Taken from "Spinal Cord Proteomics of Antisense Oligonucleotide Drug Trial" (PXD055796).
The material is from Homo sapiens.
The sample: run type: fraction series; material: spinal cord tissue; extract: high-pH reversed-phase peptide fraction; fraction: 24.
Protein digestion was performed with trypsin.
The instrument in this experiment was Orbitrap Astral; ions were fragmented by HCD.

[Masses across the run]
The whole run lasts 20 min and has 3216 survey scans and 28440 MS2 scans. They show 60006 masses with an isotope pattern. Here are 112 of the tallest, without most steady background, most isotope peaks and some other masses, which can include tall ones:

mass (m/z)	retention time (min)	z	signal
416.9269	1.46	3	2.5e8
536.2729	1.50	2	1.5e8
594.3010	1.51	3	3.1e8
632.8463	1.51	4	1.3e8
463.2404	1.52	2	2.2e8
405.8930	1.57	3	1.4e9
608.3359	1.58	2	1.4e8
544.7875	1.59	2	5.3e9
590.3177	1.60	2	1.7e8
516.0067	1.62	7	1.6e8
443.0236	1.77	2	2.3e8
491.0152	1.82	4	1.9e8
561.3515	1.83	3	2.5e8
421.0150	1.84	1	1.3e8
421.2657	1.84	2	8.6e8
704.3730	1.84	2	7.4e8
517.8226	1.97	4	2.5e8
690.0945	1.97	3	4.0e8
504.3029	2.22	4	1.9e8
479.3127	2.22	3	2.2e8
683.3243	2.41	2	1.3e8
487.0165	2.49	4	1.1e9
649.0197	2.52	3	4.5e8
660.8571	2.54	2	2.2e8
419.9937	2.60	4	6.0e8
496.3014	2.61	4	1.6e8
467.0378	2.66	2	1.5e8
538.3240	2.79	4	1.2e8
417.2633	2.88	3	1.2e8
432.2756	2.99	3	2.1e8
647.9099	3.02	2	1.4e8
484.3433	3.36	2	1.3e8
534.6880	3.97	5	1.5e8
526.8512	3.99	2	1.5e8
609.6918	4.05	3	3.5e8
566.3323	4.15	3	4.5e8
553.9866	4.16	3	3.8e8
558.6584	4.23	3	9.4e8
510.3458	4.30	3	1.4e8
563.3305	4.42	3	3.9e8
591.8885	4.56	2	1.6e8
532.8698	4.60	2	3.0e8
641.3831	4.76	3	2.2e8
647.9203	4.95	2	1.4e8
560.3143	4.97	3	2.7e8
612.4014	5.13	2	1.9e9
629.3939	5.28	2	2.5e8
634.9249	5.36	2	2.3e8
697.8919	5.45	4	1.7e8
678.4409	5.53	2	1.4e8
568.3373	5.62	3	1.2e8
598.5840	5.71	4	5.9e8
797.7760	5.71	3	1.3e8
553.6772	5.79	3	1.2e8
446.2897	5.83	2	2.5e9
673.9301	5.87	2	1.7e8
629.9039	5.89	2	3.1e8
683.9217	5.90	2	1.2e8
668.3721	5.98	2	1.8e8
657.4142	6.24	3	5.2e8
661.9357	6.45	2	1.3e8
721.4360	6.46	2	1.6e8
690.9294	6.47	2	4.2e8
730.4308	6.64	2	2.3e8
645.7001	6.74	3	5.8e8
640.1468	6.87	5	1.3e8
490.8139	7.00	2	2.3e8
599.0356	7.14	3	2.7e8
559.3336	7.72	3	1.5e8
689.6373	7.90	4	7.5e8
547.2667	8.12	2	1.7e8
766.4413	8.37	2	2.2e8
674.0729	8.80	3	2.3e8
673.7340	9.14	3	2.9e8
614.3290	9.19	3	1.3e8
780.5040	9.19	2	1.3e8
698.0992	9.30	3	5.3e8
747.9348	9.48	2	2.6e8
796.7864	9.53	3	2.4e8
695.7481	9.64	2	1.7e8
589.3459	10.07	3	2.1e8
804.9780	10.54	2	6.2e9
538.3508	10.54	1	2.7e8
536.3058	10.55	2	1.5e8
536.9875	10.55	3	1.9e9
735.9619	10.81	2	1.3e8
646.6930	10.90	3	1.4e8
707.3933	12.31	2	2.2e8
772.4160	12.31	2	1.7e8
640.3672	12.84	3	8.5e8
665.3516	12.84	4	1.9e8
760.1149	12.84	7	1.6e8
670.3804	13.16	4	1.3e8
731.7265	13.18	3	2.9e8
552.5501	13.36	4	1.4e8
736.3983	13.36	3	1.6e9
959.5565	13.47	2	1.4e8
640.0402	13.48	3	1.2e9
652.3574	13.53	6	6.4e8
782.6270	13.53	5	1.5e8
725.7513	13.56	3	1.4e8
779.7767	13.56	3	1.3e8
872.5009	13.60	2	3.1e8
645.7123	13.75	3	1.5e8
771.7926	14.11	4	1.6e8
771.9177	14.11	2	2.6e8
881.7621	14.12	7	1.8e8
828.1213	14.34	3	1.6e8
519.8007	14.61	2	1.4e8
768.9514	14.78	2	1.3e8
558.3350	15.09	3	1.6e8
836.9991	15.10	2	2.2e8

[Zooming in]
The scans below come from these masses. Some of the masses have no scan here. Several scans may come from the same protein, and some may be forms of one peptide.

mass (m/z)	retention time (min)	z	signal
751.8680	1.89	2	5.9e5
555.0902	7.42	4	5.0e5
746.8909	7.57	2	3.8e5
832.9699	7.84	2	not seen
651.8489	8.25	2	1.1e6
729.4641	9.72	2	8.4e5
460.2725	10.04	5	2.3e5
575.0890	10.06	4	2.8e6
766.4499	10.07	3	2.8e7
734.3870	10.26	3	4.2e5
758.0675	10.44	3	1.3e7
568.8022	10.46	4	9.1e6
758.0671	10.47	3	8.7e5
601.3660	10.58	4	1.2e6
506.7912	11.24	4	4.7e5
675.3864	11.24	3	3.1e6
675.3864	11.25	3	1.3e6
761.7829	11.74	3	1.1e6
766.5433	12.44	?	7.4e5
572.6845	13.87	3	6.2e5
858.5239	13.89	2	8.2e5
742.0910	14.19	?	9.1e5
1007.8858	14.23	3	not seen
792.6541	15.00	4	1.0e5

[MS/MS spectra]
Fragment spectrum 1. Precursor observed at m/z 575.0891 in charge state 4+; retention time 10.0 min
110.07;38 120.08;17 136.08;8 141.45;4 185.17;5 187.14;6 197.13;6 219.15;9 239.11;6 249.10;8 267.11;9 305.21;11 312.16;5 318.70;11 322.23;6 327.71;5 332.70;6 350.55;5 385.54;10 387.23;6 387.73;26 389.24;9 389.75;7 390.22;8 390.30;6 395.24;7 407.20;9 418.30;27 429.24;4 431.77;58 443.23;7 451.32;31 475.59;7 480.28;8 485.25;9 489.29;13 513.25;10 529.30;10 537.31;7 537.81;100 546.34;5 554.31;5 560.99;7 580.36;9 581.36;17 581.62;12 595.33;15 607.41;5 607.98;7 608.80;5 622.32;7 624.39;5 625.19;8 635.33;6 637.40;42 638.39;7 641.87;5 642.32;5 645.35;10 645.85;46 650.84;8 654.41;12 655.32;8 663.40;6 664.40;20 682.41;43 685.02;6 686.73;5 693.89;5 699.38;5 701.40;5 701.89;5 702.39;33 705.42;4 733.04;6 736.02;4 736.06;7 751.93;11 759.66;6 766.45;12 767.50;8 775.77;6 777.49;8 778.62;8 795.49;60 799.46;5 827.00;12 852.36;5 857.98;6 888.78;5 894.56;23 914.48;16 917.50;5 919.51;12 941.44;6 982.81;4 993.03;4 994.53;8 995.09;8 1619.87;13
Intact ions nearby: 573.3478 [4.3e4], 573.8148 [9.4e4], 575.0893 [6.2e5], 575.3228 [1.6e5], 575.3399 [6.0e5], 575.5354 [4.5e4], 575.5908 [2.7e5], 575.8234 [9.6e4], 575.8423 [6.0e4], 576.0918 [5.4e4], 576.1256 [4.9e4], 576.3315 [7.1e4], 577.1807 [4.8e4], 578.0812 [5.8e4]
ID: [TMTpro]-LYTLVLTDPDAPSRK[TMTpro], secure
Peaks accounted for: y1 at 451.32; y2 at 607.41; y5^2+ at 431.77; y6^2+ at 489.29; y7^2+ at 537.81; y8^2+ at 595.33; y9^2+ at 645.85; y10^2+ at 702.39; y11^2+ at 751.93; b1 at 418.30; b2 at 581.36; b3 at 682.41; b4 at 795.49; b5 at 894.56; y6-H2O^2+ at 480.28; y7-NH3^2+ at 529.30; y10-NH3^2+ at 693.89; y12-H2O^2+ at 799.46; b3-H2O at 664.40; b4-H2O at 777.49; a1 at 390.30; a3 at 654.41; a4 at 767.50; precursor^3+ at 766.45; immonium Y at 136.08; whole tag at 305.21

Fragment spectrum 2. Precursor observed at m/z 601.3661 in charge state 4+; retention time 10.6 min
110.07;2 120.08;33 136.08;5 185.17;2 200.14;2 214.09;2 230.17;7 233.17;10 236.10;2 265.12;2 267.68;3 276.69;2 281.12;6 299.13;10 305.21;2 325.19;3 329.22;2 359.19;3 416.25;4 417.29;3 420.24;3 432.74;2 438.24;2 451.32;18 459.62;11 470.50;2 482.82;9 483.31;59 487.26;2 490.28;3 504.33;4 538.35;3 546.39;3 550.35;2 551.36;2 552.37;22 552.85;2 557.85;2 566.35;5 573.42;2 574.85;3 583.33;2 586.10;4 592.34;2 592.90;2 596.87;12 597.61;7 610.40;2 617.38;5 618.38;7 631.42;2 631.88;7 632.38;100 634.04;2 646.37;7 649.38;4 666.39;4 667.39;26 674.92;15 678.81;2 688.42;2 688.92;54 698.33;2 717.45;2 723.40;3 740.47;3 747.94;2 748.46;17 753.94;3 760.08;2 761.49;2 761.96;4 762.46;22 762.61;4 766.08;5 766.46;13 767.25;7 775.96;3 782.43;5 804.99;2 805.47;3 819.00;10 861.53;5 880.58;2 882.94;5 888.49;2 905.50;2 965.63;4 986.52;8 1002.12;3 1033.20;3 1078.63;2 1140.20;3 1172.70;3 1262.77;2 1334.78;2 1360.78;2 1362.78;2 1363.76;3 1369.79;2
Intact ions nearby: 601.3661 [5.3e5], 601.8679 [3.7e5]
ID: [TMTpro]-DLK[TMTpro]PSNIFLVDTK[TMTpro], secure
Peaks accounted for: y1 at 451.32; y2 at 552.37; y2^2+ at 276.69; y3 at 667.39; y4 at 766.46; b1 at 420.24; b3 at 965.63; b3^2+ at 483.31; b6^2+ at 632.38; b7^2+ at 688.92; b8^2+ at 762.46; b9^2+ at 819.00; y2-H2O^2+ at 267.68; y3-H2O at 649.38; y3-H2O^2+ at 325.19; y4-H2O at 748.46; y5-H2O at 861.53; b5-H2O^2+ at 566.35; b8-NH3^2+ at 753.94; precursor-H2O^4+ at 596.87; internal PSN-H2O at 281.12; internal PSN at 299.13; internal LK[TMTpro] at 546.39; immonium F at 120.08; whole tag at 305.21

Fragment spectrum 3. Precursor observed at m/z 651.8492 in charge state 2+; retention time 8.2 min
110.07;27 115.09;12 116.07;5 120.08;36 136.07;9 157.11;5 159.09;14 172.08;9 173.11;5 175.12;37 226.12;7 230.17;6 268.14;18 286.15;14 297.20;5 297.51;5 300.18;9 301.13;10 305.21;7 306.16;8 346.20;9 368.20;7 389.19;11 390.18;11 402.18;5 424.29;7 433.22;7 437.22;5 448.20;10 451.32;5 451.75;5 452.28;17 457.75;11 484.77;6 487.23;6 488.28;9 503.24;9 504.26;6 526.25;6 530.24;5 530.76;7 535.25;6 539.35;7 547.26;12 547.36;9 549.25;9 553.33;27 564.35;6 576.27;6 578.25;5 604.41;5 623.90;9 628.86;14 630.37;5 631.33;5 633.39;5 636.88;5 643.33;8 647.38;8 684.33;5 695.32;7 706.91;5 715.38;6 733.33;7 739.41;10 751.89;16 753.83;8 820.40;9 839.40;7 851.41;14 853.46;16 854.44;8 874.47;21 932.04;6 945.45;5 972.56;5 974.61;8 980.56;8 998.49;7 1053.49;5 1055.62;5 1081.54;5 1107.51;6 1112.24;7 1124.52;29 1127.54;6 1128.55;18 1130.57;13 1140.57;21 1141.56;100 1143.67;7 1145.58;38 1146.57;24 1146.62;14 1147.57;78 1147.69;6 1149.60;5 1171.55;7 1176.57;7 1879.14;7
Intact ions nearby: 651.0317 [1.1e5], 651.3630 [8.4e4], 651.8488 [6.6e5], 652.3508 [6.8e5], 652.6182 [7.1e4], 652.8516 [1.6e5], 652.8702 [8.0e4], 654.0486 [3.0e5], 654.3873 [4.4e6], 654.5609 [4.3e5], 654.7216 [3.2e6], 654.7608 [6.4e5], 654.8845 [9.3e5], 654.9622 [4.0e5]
ID: [TMTpro]-FTWNFQR, probable
Peaks accounted for: y1 at 175.12; y6 at 851.41; b1 at 452.28; b2 at 553.33; b3 at 739.41; b4 at 853.46; y1-H2O at 157.11; y2-NH3 at 286.15; y3-NH3 at 433.22; y4-NH3 at 547.26; a1 at 424.29; precursor-NH3^2+ at 643.33; immonium F at 120.08; immonium W at 159.09; whole tag at 305.21

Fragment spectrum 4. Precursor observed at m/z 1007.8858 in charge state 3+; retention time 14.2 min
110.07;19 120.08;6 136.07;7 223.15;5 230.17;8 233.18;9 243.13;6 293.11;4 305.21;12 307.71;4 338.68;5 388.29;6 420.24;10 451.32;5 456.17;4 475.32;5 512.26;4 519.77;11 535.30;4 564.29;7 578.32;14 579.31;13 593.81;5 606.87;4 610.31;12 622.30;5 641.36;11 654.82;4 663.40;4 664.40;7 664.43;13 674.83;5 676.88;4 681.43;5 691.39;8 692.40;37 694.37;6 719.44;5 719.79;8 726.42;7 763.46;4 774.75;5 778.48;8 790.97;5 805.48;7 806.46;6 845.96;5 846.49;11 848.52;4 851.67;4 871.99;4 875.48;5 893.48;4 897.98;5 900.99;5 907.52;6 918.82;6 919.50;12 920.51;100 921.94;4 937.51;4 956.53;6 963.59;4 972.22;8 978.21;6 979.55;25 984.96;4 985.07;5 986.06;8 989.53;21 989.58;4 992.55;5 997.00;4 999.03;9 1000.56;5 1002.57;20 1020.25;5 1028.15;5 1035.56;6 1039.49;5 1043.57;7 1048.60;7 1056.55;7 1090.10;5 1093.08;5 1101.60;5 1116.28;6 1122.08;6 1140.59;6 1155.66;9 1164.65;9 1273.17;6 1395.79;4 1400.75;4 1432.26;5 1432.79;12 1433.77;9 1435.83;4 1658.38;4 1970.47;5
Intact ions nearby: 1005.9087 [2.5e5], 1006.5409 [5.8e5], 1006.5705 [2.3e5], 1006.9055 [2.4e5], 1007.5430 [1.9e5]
ID: [TMTpro]-TESALSYYEFLLHIQQQVNK[TMTpro] at M+2, probable
Peaks accounted for: y1 at 451.32; y3 at 664.43; y6 at 1048.60; b2 at 535.30; b5 at 806.46; b6 at 893.48; b7 at 1056.55; y8-NH3^2+ at 641.36; b6-H2O at 875.48; immonium H at 110.07; immonium F at 120.08; immonium Y at 136.07; whole tag at 305.21

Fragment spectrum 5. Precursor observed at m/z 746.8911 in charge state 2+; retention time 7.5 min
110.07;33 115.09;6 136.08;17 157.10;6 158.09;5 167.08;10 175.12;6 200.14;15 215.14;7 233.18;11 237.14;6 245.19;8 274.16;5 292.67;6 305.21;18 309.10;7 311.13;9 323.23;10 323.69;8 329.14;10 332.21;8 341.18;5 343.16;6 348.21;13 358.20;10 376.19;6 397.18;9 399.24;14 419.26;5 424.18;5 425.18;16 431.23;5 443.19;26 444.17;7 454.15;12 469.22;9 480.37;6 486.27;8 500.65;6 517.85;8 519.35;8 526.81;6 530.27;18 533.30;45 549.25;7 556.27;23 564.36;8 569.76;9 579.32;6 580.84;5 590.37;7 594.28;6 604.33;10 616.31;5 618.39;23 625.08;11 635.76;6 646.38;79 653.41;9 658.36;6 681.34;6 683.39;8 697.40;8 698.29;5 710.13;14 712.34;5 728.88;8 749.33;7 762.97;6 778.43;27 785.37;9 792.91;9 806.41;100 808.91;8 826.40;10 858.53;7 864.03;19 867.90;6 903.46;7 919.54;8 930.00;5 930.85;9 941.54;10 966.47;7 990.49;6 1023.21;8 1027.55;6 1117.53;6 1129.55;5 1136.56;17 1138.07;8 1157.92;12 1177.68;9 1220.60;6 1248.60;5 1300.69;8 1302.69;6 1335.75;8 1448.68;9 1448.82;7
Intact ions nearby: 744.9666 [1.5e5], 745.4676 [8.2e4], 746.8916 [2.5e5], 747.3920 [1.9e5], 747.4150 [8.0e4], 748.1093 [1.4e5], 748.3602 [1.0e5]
ID: [TMTpro]-NNLC[Carbamidomethyl]PSGSNII, secure
Peaks accounted for: y2 at 245.19; b1 at 419.26; b2 at 533.30; b3 at 646.38; b4 at 806.41; b5 at 903.46; b6 at 990.49; b9 at 1248.60; b8-NH3 at 1117.53; a3 at 618.39; a9 at 1220.60; internal PSGS at 329.14; internal PSGSN at 443.19; internal PSGSNI at 556.27; whole tag at 305.21

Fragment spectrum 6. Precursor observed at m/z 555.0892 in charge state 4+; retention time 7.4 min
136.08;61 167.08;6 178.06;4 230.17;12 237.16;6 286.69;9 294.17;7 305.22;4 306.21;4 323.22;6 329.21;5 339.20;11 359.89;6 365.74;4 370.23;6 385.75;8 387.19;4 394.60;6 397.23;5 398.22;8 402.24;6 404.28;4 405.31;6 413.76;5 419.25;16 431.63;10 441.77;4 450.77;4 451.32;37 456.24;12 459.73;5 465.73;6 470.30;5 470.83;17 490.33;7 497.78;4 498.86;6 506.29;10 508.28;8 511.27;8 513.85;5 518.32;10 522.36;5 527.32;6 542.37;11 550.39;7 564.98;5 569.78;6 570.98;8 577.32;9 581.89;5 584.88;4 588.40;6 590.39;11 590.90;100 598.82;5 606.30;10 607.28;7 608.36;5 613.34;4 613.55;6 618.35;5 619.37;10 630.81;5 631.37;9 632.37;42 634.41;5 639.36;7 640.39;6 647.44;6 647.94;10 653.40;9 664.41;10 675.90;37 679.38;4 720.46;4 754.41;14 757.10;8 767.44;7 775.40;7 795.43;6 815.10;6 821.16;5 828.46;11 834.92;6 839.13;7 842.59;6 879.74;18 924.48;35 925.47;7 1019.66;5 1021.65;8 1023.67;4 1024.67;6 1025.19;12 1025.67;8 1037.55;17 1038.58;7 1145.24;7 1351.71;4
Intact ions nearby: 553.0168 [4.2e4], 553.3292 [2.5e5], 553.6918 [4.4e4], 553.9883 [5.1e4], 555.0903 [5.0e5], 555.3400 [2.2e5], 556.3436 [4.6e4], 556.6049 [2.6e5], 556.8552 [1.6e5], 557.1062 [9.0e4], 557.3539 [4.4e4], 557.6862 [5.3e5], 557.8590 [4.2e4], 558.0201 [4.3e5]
ID: [TMTpro]-NVNYEIPSLK[TMTpro]K[TMTpro], secure
Peaks accounted for: y1 at 451.32; y3^2+ at 498.86; y4^2+ at 542.37; y5^2+ at 590.90; y6^2+ at 647.44; b1 at 419.25; b2 at 518.32; b3 at 632.37; b4 at 795.43; b5 at 924.48; b6 at 1037.55; y5-H2O^2+ at 581.89; a2 at 490.33; a4 at 767.44; immonium Y at 136.08

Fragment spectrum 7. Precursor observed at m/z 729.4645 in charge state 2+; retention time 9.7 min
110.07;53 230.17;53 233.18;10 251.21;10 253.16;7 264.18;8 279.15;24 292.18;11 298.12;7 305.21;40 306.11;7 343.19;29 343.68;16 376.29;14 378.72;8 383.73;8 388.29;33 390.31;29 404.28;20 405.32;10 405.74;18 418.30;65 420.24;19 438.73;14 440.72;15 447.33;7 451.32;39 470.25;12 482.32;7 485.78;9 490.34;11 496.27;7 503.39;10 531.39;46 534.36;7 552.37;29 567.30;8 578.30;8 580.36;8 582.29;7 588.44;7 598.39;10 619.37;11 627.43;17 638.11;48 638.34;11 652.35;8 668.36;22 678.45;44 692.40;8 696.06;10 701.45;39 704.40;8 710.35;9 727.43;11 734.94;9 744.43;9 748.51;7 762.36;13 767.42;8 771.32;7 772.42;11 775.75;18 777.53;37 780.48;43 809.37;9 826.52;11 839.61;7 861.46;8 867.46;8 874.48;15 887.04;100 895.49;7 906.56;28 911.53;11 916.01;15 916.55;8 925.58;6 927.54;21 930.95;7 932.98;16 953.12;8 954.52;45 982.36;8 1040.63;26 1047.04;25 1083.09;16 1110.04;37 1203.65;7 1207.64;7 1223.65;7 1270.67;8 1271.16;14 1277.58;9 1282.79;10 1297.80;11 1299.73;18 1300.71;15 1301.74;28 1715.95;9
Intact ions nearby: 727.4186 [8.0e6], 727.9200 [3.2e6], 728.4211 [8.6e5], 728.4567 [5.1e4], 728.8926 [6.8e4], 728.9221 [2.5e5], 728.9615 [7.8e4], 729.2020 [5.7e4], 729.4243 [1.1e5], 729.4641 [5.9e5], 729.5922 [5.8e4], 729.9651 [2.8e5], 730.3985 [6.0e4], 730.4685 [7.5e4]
ID: [TMTpro]-IIFSLEK[TMTpro], uncertain
Peaks accounted for: y1 at 451.32; y2 at 580.36; y4 at 780.48; y5 at 927.54; y6 at 1040.63; b1 at 418.30; b3 at 678.45; a1 at 390.31; a2 at 503.39; whole tag at 305.21

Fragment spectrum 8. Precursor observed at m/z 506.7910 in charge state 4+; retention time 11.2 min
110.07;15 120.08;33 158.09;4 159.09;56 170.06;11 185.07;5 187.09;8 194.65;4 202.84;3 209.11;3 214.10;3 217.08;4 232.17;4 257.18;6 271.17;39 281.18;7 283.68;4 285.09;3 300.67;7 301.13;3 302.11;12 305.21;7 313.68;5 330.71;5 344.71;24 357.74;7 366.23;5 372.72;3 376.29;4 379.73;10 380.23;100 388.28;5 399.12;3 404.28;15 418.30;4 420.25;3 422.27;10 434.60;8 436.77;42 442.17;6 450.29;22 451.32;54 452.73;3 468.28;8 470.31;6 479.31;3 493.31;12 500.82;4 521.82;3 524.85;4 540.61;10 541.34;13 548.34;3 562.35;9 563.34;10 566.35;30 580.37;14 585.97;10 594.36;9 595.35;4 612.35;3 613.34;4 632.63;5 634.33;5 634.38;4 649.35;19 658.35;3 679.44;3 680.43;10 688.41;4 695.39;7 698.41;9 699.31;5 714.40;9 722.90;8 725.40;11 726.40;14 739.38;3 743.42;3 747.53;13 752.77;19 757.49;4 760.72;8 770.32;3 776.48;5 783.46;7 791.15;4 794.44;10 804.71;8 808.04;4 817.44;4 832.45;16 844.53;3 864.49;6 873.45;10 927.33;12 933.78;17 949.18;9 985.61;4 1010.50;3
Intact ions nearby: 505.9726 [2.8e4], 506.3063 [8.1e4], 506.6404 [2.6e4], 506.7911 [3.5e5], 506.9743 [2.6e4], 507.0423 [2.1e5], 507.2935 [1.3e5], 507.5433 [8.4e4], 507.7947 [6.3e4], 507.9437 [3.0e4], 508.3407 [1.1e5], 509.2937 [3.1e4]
ID: [TMTpro]-VHFALLGTWDEK[TMTpro], secure
Peaks accounted for: y1 at 451.32; y2 at 580.37; y3 at 695.39; b1 at 404.28; b2 at 541.34; b2^2+ at 271.17; b3 at 688.41; b3^2+ at 344.71; b4^2+ at 380.23; b5^2+ at 436.77; b6 at 985.61; b6^2+ at 493.31; b7^2+ at 521.82; b10^2+ at 722.90; y2-H2O at 562.35; y2-NH3 at 563.34; a1 at 376.29; internal WD at 302.11; immonium H at 110.07; immonium F at 120.08; immonium W at 159.09; whole tag at 305.21

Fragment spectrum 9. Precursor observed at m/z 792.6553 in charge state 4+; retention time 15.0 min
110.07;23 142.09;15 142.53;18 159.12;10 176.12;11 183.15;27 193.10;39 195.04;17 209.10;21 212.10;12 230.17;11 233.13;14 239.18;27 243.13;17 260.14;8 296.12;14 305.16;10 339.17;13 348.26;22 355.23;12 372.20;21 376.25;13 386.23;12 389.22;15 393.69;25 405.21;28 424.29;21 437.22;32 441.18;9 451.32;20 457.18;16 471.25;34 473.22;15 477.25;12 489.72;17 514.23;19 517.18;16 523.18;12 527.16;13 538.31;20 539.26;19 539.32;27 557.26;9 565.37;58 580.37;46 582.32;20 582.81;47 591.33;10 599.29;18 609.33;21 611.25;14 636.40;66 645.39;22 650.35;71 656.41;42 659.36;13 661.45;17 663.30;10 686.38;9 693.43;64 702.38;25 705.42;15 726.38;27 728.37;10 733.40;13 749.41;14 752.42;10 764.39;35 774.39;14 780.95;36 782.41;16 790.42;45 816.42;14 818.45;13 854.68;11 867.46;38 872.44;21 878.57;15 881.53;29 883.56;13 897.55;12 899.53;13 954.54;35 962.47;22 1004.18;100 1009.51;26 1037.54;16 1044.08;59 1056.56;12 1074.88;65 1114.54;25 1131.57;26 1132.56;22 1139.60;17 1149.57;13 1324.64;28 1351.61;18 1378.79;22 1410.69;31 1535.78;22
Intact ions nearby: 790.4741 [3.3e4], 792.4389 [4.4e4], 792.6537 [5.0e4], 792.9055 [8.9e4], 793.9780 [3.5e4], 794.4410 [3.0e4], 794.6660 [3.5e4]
ID: no peptide assigned

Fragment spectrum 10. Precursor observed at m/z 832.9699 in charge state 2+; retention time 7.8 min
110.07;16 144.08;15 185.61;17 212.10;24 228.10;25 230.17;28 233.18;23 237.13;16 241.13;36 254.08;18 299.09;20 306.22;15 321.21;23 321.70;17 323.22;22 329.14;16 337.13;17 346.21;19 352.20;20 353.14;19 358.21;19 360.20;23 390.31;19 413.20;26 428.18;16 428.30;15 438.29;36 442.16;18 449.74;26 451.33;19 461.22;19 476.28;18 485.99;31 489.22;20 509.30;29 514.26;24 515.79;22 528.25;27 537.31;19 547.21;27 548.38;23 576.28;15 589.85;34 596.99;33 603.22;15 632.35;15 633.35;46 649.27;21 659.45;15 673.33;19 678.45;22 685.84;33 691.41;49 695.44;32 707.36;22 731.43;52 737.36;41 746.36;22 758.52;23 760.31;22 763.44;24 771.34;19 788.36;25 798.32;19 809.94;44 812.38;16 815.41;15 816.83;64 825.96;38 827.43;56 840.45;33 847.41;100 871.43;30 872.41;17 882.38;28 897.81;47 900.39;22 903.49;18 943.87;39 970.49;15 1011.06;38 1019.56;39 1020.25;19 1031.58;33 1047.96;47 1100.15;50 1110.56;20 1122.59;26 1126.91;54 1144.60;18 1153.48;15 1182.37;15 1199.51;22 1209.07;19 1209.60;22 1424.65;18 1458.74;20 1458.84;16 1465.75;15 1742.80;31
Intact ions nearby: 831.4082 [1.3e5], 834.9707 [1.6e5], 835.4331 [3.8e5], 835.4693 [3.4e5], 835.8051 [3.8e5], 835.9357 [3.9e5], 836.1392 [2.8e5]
ID: [TMTpro]-TMGNYVFPK[TMTpro], outside chance
Peaks accounted for: y1 at 451.33; y2 at 548.38; y3 at 695.44; b2 at 537.31; b5 at 871.43; b6 at 970.49

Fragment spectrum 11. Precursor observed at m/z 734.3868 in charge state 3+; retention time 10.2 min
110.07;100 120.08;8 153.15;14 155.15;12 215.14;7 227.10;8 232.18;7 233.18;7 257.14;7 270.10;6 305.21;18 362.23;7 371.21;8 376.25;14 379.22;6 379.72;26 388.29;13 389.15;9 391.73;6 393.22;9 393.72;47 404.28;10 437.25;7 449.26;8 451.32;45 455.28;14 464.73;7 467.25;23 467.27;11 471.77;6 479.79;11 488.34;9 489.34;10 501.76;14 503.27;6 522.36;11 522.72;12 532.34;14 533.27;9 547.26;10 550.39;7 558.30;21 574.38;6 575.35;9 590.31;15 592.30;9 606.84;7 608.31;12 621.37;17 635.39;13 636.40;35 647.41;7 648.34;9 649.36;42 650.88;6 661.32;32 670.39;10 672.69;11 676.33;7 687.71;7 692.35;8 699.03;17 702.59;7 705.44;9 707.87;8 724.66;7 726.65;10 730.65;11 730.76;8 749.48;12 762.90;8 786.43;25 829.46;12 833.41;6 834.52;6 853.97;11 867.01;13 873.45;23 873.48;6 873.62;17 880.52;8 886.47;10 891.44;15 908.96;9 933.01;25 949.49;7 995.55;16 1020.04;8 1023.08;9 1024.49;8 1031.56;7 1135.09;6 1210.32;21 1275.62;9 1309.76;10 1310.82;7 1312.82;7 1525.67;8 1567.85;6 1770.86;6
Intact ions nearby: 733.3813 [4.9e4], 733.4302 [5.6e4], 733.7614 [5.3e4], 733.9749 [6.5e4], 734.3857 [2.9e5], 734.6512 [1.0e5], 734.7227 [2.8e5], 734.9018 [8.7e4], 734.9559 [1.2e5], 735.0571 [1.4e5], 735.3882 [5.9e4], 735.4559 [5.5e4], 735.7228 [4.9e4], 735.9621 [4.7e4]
ID: [TMTpro]-ALC[Carbamidomethyl]HFC[Carbamidomethyl]IDMLNAK[TMTpro], secure
Peaks accounted for: y1 at 451.32; y2 at 522.36; y3 at 636.40; y4 at 749.48; y5 at 880.52; y6 at 995.55; b1 at 376.25; b2 at 489.34; b3 at 649.36; b4 at 786.43; b4^2+ at 393.72; b5^2+ at 467.25; b6^2+ at 547.26; b8^2+ at 661.32; a3 at 621.37; internal C[Carbamidomethyl]ID at 389.15; immonium H at 110.07; immonium F at 120.08; whole tag at 305.21

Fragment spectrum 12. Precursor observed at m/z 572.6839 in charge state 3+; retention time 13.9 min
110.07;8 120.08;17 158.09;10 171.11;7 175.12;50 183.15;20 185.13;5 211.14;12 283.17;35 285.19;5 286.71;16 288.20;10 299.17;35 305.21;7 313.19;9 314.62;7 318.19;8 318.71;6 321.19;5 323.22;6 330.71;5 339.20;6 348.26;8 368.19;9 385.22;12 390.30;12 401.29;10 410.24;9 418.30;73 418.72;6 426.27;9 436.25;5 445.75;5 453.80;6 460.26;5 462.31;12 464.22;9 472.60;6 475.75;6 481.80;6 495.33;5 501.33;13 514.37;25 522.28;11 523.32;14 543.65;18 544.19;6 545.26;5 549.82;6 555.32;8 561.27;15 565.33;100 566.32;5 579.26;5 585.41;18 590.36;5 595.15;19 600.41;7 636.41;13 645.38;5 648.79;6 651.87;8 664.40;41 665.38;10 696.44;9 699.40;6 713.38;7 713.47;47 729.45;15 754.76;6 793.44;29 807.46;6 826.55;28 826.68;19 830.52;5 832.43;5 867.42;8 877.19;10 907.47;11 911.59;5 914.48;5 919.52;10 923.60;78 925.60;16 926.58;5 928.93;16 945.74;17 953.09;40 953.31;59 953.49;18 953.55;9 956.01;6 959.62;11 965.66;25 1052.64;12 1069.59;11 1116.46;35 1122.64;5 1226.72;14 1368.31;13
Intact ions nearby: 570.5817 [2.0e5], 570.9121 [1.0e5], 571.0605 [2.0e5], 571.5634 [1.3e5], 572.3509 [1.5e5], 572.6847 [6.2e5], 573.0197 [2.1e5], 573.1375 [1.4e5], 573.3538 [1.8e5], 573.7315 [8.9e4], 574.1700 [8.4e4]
ID: [TMTpro]-LM[Oxidation]VEPLQAILIR, secure
Peaks accounted for: y1 at 175.12; y2 at 288.20; y3 at 401.29; y4 at 514.37; y5 at 585.41; y6 at 713.47; y7 at 826.55; y8 at 923.60; y8^2+ at 462.31; y9 at 1052.64; b1 at 418.30; b2 at 565.33; b3 at 664.40; b4 at 793.44; y1-NH3 at 158.09; y6-NH3 at 696.44; b2-CH4SO at 501.33; b3-CH4SO at 600.41; b4-CH4SO at 729.45; a1 at 390.30; a3 at 636.41; internal LQA at 313.19; internal PLQ at 339.20; internal PLQAI at 523.32; whole tag at 305.21

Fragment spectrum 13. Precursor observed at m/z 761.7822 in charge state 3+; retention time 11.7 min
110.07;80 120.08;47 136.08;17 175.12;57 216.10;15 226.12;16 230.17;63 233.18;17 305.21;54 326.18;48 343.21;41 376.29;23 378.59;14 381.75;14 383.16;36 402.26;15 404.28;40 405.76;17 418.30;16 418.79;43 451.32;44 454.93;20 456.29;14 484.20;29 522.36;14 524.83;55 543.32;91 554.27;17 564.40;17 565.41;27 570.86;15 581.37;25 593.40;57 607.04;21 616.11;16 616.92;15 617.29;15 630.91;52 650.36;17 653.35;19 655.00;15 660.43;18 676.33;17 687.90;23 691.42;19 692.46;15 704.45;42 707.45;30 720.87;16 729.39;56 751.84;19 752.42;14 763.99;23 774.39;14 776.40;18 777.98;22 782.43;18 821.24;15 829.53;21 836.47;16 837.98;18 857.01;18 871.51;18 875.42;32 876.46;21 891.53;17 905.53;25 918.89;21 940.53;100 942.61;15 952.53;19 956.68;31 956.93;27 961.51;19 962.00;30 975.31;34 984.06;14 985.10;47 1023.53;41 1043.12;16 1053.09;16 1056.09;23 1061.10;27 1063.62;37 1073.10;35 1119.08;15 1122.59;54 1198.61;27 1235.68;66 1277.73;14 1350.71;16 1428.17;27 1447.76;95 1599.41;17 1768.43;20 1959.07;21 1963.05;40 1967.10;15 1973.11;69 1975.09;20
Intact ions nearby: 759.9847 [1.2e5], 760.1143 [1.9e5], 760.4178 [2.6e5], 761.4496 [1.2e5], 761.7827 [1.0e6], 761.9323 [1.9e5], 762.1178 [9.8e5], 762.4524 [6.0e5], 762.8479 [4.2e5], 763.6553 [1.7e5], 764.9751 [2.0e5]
ID: [TMTpro]-VK[TMTpro]PDIVFFGESLPAR, secure
Peaks accounted for: y1 at 175.12; y3 at 343.21; y4 at 456.29; y5 at 543.32; y7 at 729.39; y8 at 876.46; y9 at 1023.53; y10 at 1122.59; y11 at 1235.68; y12 at 1350.71; y13 at 1447.76; y14^2+ at 940.53; b1 at 404.28; b2^2+ at 418.79; b4^2+ at 524.83; b5^2+ at 581.37; b6^2+ at 630.91; b7^2+ at 704.45; b8^2+ at 777.98; y3-NH3 at 326.18; b11-H2O^2+ at 905.53; a1 at 376.29; immonium F at 120.08; whole tag at 305.21

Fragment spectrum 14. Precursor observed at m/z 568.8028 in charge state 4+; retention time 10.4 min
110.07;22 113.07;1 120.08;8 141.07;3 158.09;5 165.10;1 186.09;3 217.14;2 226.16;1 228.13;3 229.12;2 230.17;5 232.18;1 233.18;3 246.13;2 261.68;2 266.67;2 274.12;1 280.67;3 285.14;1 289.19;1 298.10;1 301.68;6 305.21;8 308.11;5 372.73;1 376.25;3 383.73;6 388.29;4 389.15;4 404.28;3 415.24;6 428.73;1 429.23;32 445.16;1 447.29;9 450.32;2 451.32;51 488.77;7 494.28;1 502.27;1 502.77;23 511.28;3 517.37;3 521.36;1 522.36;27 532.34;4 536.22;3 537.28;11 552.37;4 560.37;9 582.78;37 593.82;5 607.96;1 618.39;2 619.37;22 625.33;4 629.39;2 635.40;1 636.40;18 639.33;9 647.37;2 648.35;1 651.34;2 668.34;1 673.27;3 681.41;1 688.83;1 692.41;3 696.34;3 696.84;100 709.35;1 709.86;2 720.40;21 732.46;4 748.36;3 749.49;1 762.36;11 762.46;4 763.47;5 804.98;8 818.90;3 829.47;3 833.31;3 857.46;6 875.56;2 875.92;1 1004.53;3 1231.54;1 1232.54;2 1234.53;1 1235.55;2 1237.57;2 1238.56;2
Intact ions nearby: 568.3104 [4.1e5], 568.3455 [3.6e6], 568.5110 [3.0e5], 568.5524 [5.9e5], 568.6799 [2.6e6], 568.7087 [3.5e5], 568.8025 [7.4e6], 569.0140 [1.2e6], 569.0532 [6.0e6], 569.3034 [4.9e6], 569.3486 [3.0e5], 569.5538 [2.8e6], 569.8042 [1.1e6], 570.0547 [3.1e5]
Relative to scan 11, this peptide measures about 71.04 Da heavier. The peaks in common include that scan's b1, y1, y2, y3 and y4. Shifted by that mass, divided by the ion's charge: that scan's b2 to 560.37 (b3 here), b3 to 720.40 (b4 here), b4 to 857.46 (b5 here), b4^2+ to 429.23 (b5^2+ here), b5^2+ to 502.77 (b6^2+ here).
ID: [TMTpro]-AALC[Carbamidomethyl]HFC[Carbamidomethyl]IDMLNAK[TMTpro], secure
Peaks accounted for: y1 at 451.32; y1^2+ at 226.16; y2 at 522.36; y2^2+ at 261.68; y3 at 636.40; y4 at 749.49; b1 at 376.25; b2 at 447.29; b3 at 560.37; b4 at 720.40; b5 at 857.46; b5^2+ at 429.23; b6 at 1004.53; b6^2+ at 502.77; b7^2+ at 582.78; b8^2+ at 639.33; b9^2+ at 696.84; b10^2+ at 762.36; b11^2+ at 818.90; b12^2+ at 875.92; y3-H2O at 618.39; y3-NH3 at 619.37; y4-NH3 at 732.46; a4 at 692.41; a5 at 829.47; internal NA-CO at 158.09; internal NA at 186.09; internal LN at 228.13; internal ID at 229.12; internal LC[Carbamidomethyl]-CO at 246.13; internal LC[Carbamidomethyl] at 274.12; internal HF at 285.14; internal C[Carbamidomethyl]H at 298.10; internal FC[Carbamidomethyl] at 308.11; internal C[Carbamidomethyl]ID at 389.15; internal C[Carbamidomethyl]HF at 445.16; internal FC[Carbamidomethyl]ID at 536.22; immonium H at 110.07; immonium F at 120.08; whole tag at 305.21

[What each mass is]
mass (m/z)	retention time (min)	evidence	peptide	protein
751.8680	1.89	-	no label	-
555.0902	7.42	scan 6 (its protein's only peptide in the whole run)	[TMTpro]-NVNYEIPSLK[TMTpro]K[TMTpro]	CDK5RAP3 (rests on one peptide)
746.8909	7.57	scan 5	[TMTpro]-NNLC[Carbamidomethyl]PSGSNII	CD81
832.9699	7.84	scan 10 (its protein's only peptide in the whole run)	[TMTpro]-TMGNYVFPK[TMTpro] (only a guess)	SLC6A1, if the peptide is right (rests on one peptide)
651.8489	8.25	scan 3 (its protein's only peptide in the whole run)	[TMTpro]-FTWNFQR	PIEZO1 (rests on one peptide)
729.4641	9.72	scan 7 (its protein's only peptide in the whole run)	[TMTpro]-IIFSLEK[TMTpro] (only a guess)	JAKMIP2, if the peptide is right (rests on one peptide)
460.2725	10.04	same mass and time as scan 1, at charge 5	[TMTpro]-LYTLVLTDPDAPSRK[TMTpro]	PEBP1
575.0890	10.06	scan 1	[TMTpro]-LYTLVLTDPDAPSRK[TMTpro]	PEBP1
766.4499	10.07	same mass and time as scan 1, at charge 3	[TMTpro]-LYTLVLTDPDAPSRK[TMTpro]	PEBP1
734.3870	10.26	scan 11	[TMTpro]-ALC[Carbamidomethyl]HFC[Carbamidomethyl]IDMLNAK[TMTpro]	NAPA
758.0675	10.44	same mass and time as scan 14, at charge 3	[TMTpro]-AALC[Carbamidomethyl]HFC[Carbamidomethyl]IDMLNAK[TMTpro]	NAPA
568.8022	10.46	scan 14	[TMTpro]-AALC[Carbamidomethyl]HFC[Carbamidomethyl]IDMLNAK[TMTpro]	NAPA
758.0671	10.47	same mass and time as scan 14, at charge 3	[TMTpro]-AALC[Carbamidomethyl]HFC[Carbamidomethyl]IDMLNAK[TMTpro]	NAPA
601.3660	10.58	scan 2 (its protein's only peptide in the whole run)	[TMTpro]-DLK[TMTpro]PSNIFLVDTK[TMTpro]	EIF2AK2 (rests on one peptide)
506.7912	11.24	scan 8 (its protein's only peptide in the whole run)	[TMTpro]-VHFALLGTWDEK[TMTpro]	OSBP (rests on one peptide)
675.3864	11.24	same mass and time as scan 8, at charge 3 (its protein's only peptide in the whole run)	[TMTpro]-VHFALLGTWDEK[TMTpro]	OSBP (rests on one peptide)
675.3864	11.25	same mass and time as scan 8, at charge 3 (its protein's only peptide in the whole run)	[TMTpro]-VHFALLGTWDEK[TMTpro]	OSBP (rests on one peptide)
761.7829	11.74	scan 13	[TMTpro]-VK[TMTpro]PDIVFFGESLPAR	SIRT2
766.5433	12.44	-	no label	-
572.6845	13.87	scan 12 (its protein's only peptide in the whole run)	[TMTpro]-LM[Oxidation]VEPLQAILIR	CUL2 (rests on one peptide)
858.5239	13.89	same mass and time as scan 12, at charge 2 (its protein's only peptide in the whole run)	[TMTpro]-LM[Oxidation]VEPLQAILIR	CUL2 (rests on one peptide)
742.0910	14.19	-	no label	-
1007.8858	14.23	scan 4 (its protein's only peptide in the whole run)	[TMTpro]-TESALSYYEFLLHIQQQVNK[TMTpro] at M+2	SEC24A (rests on one peptide)
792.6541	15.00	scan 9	no label	-

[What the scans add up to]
- Scans 11 and 14: 2 peptides of Alpha-soluble NSF attachment protein (NAPA, P54920). These scans cover residues 209-222 of its 295 residues.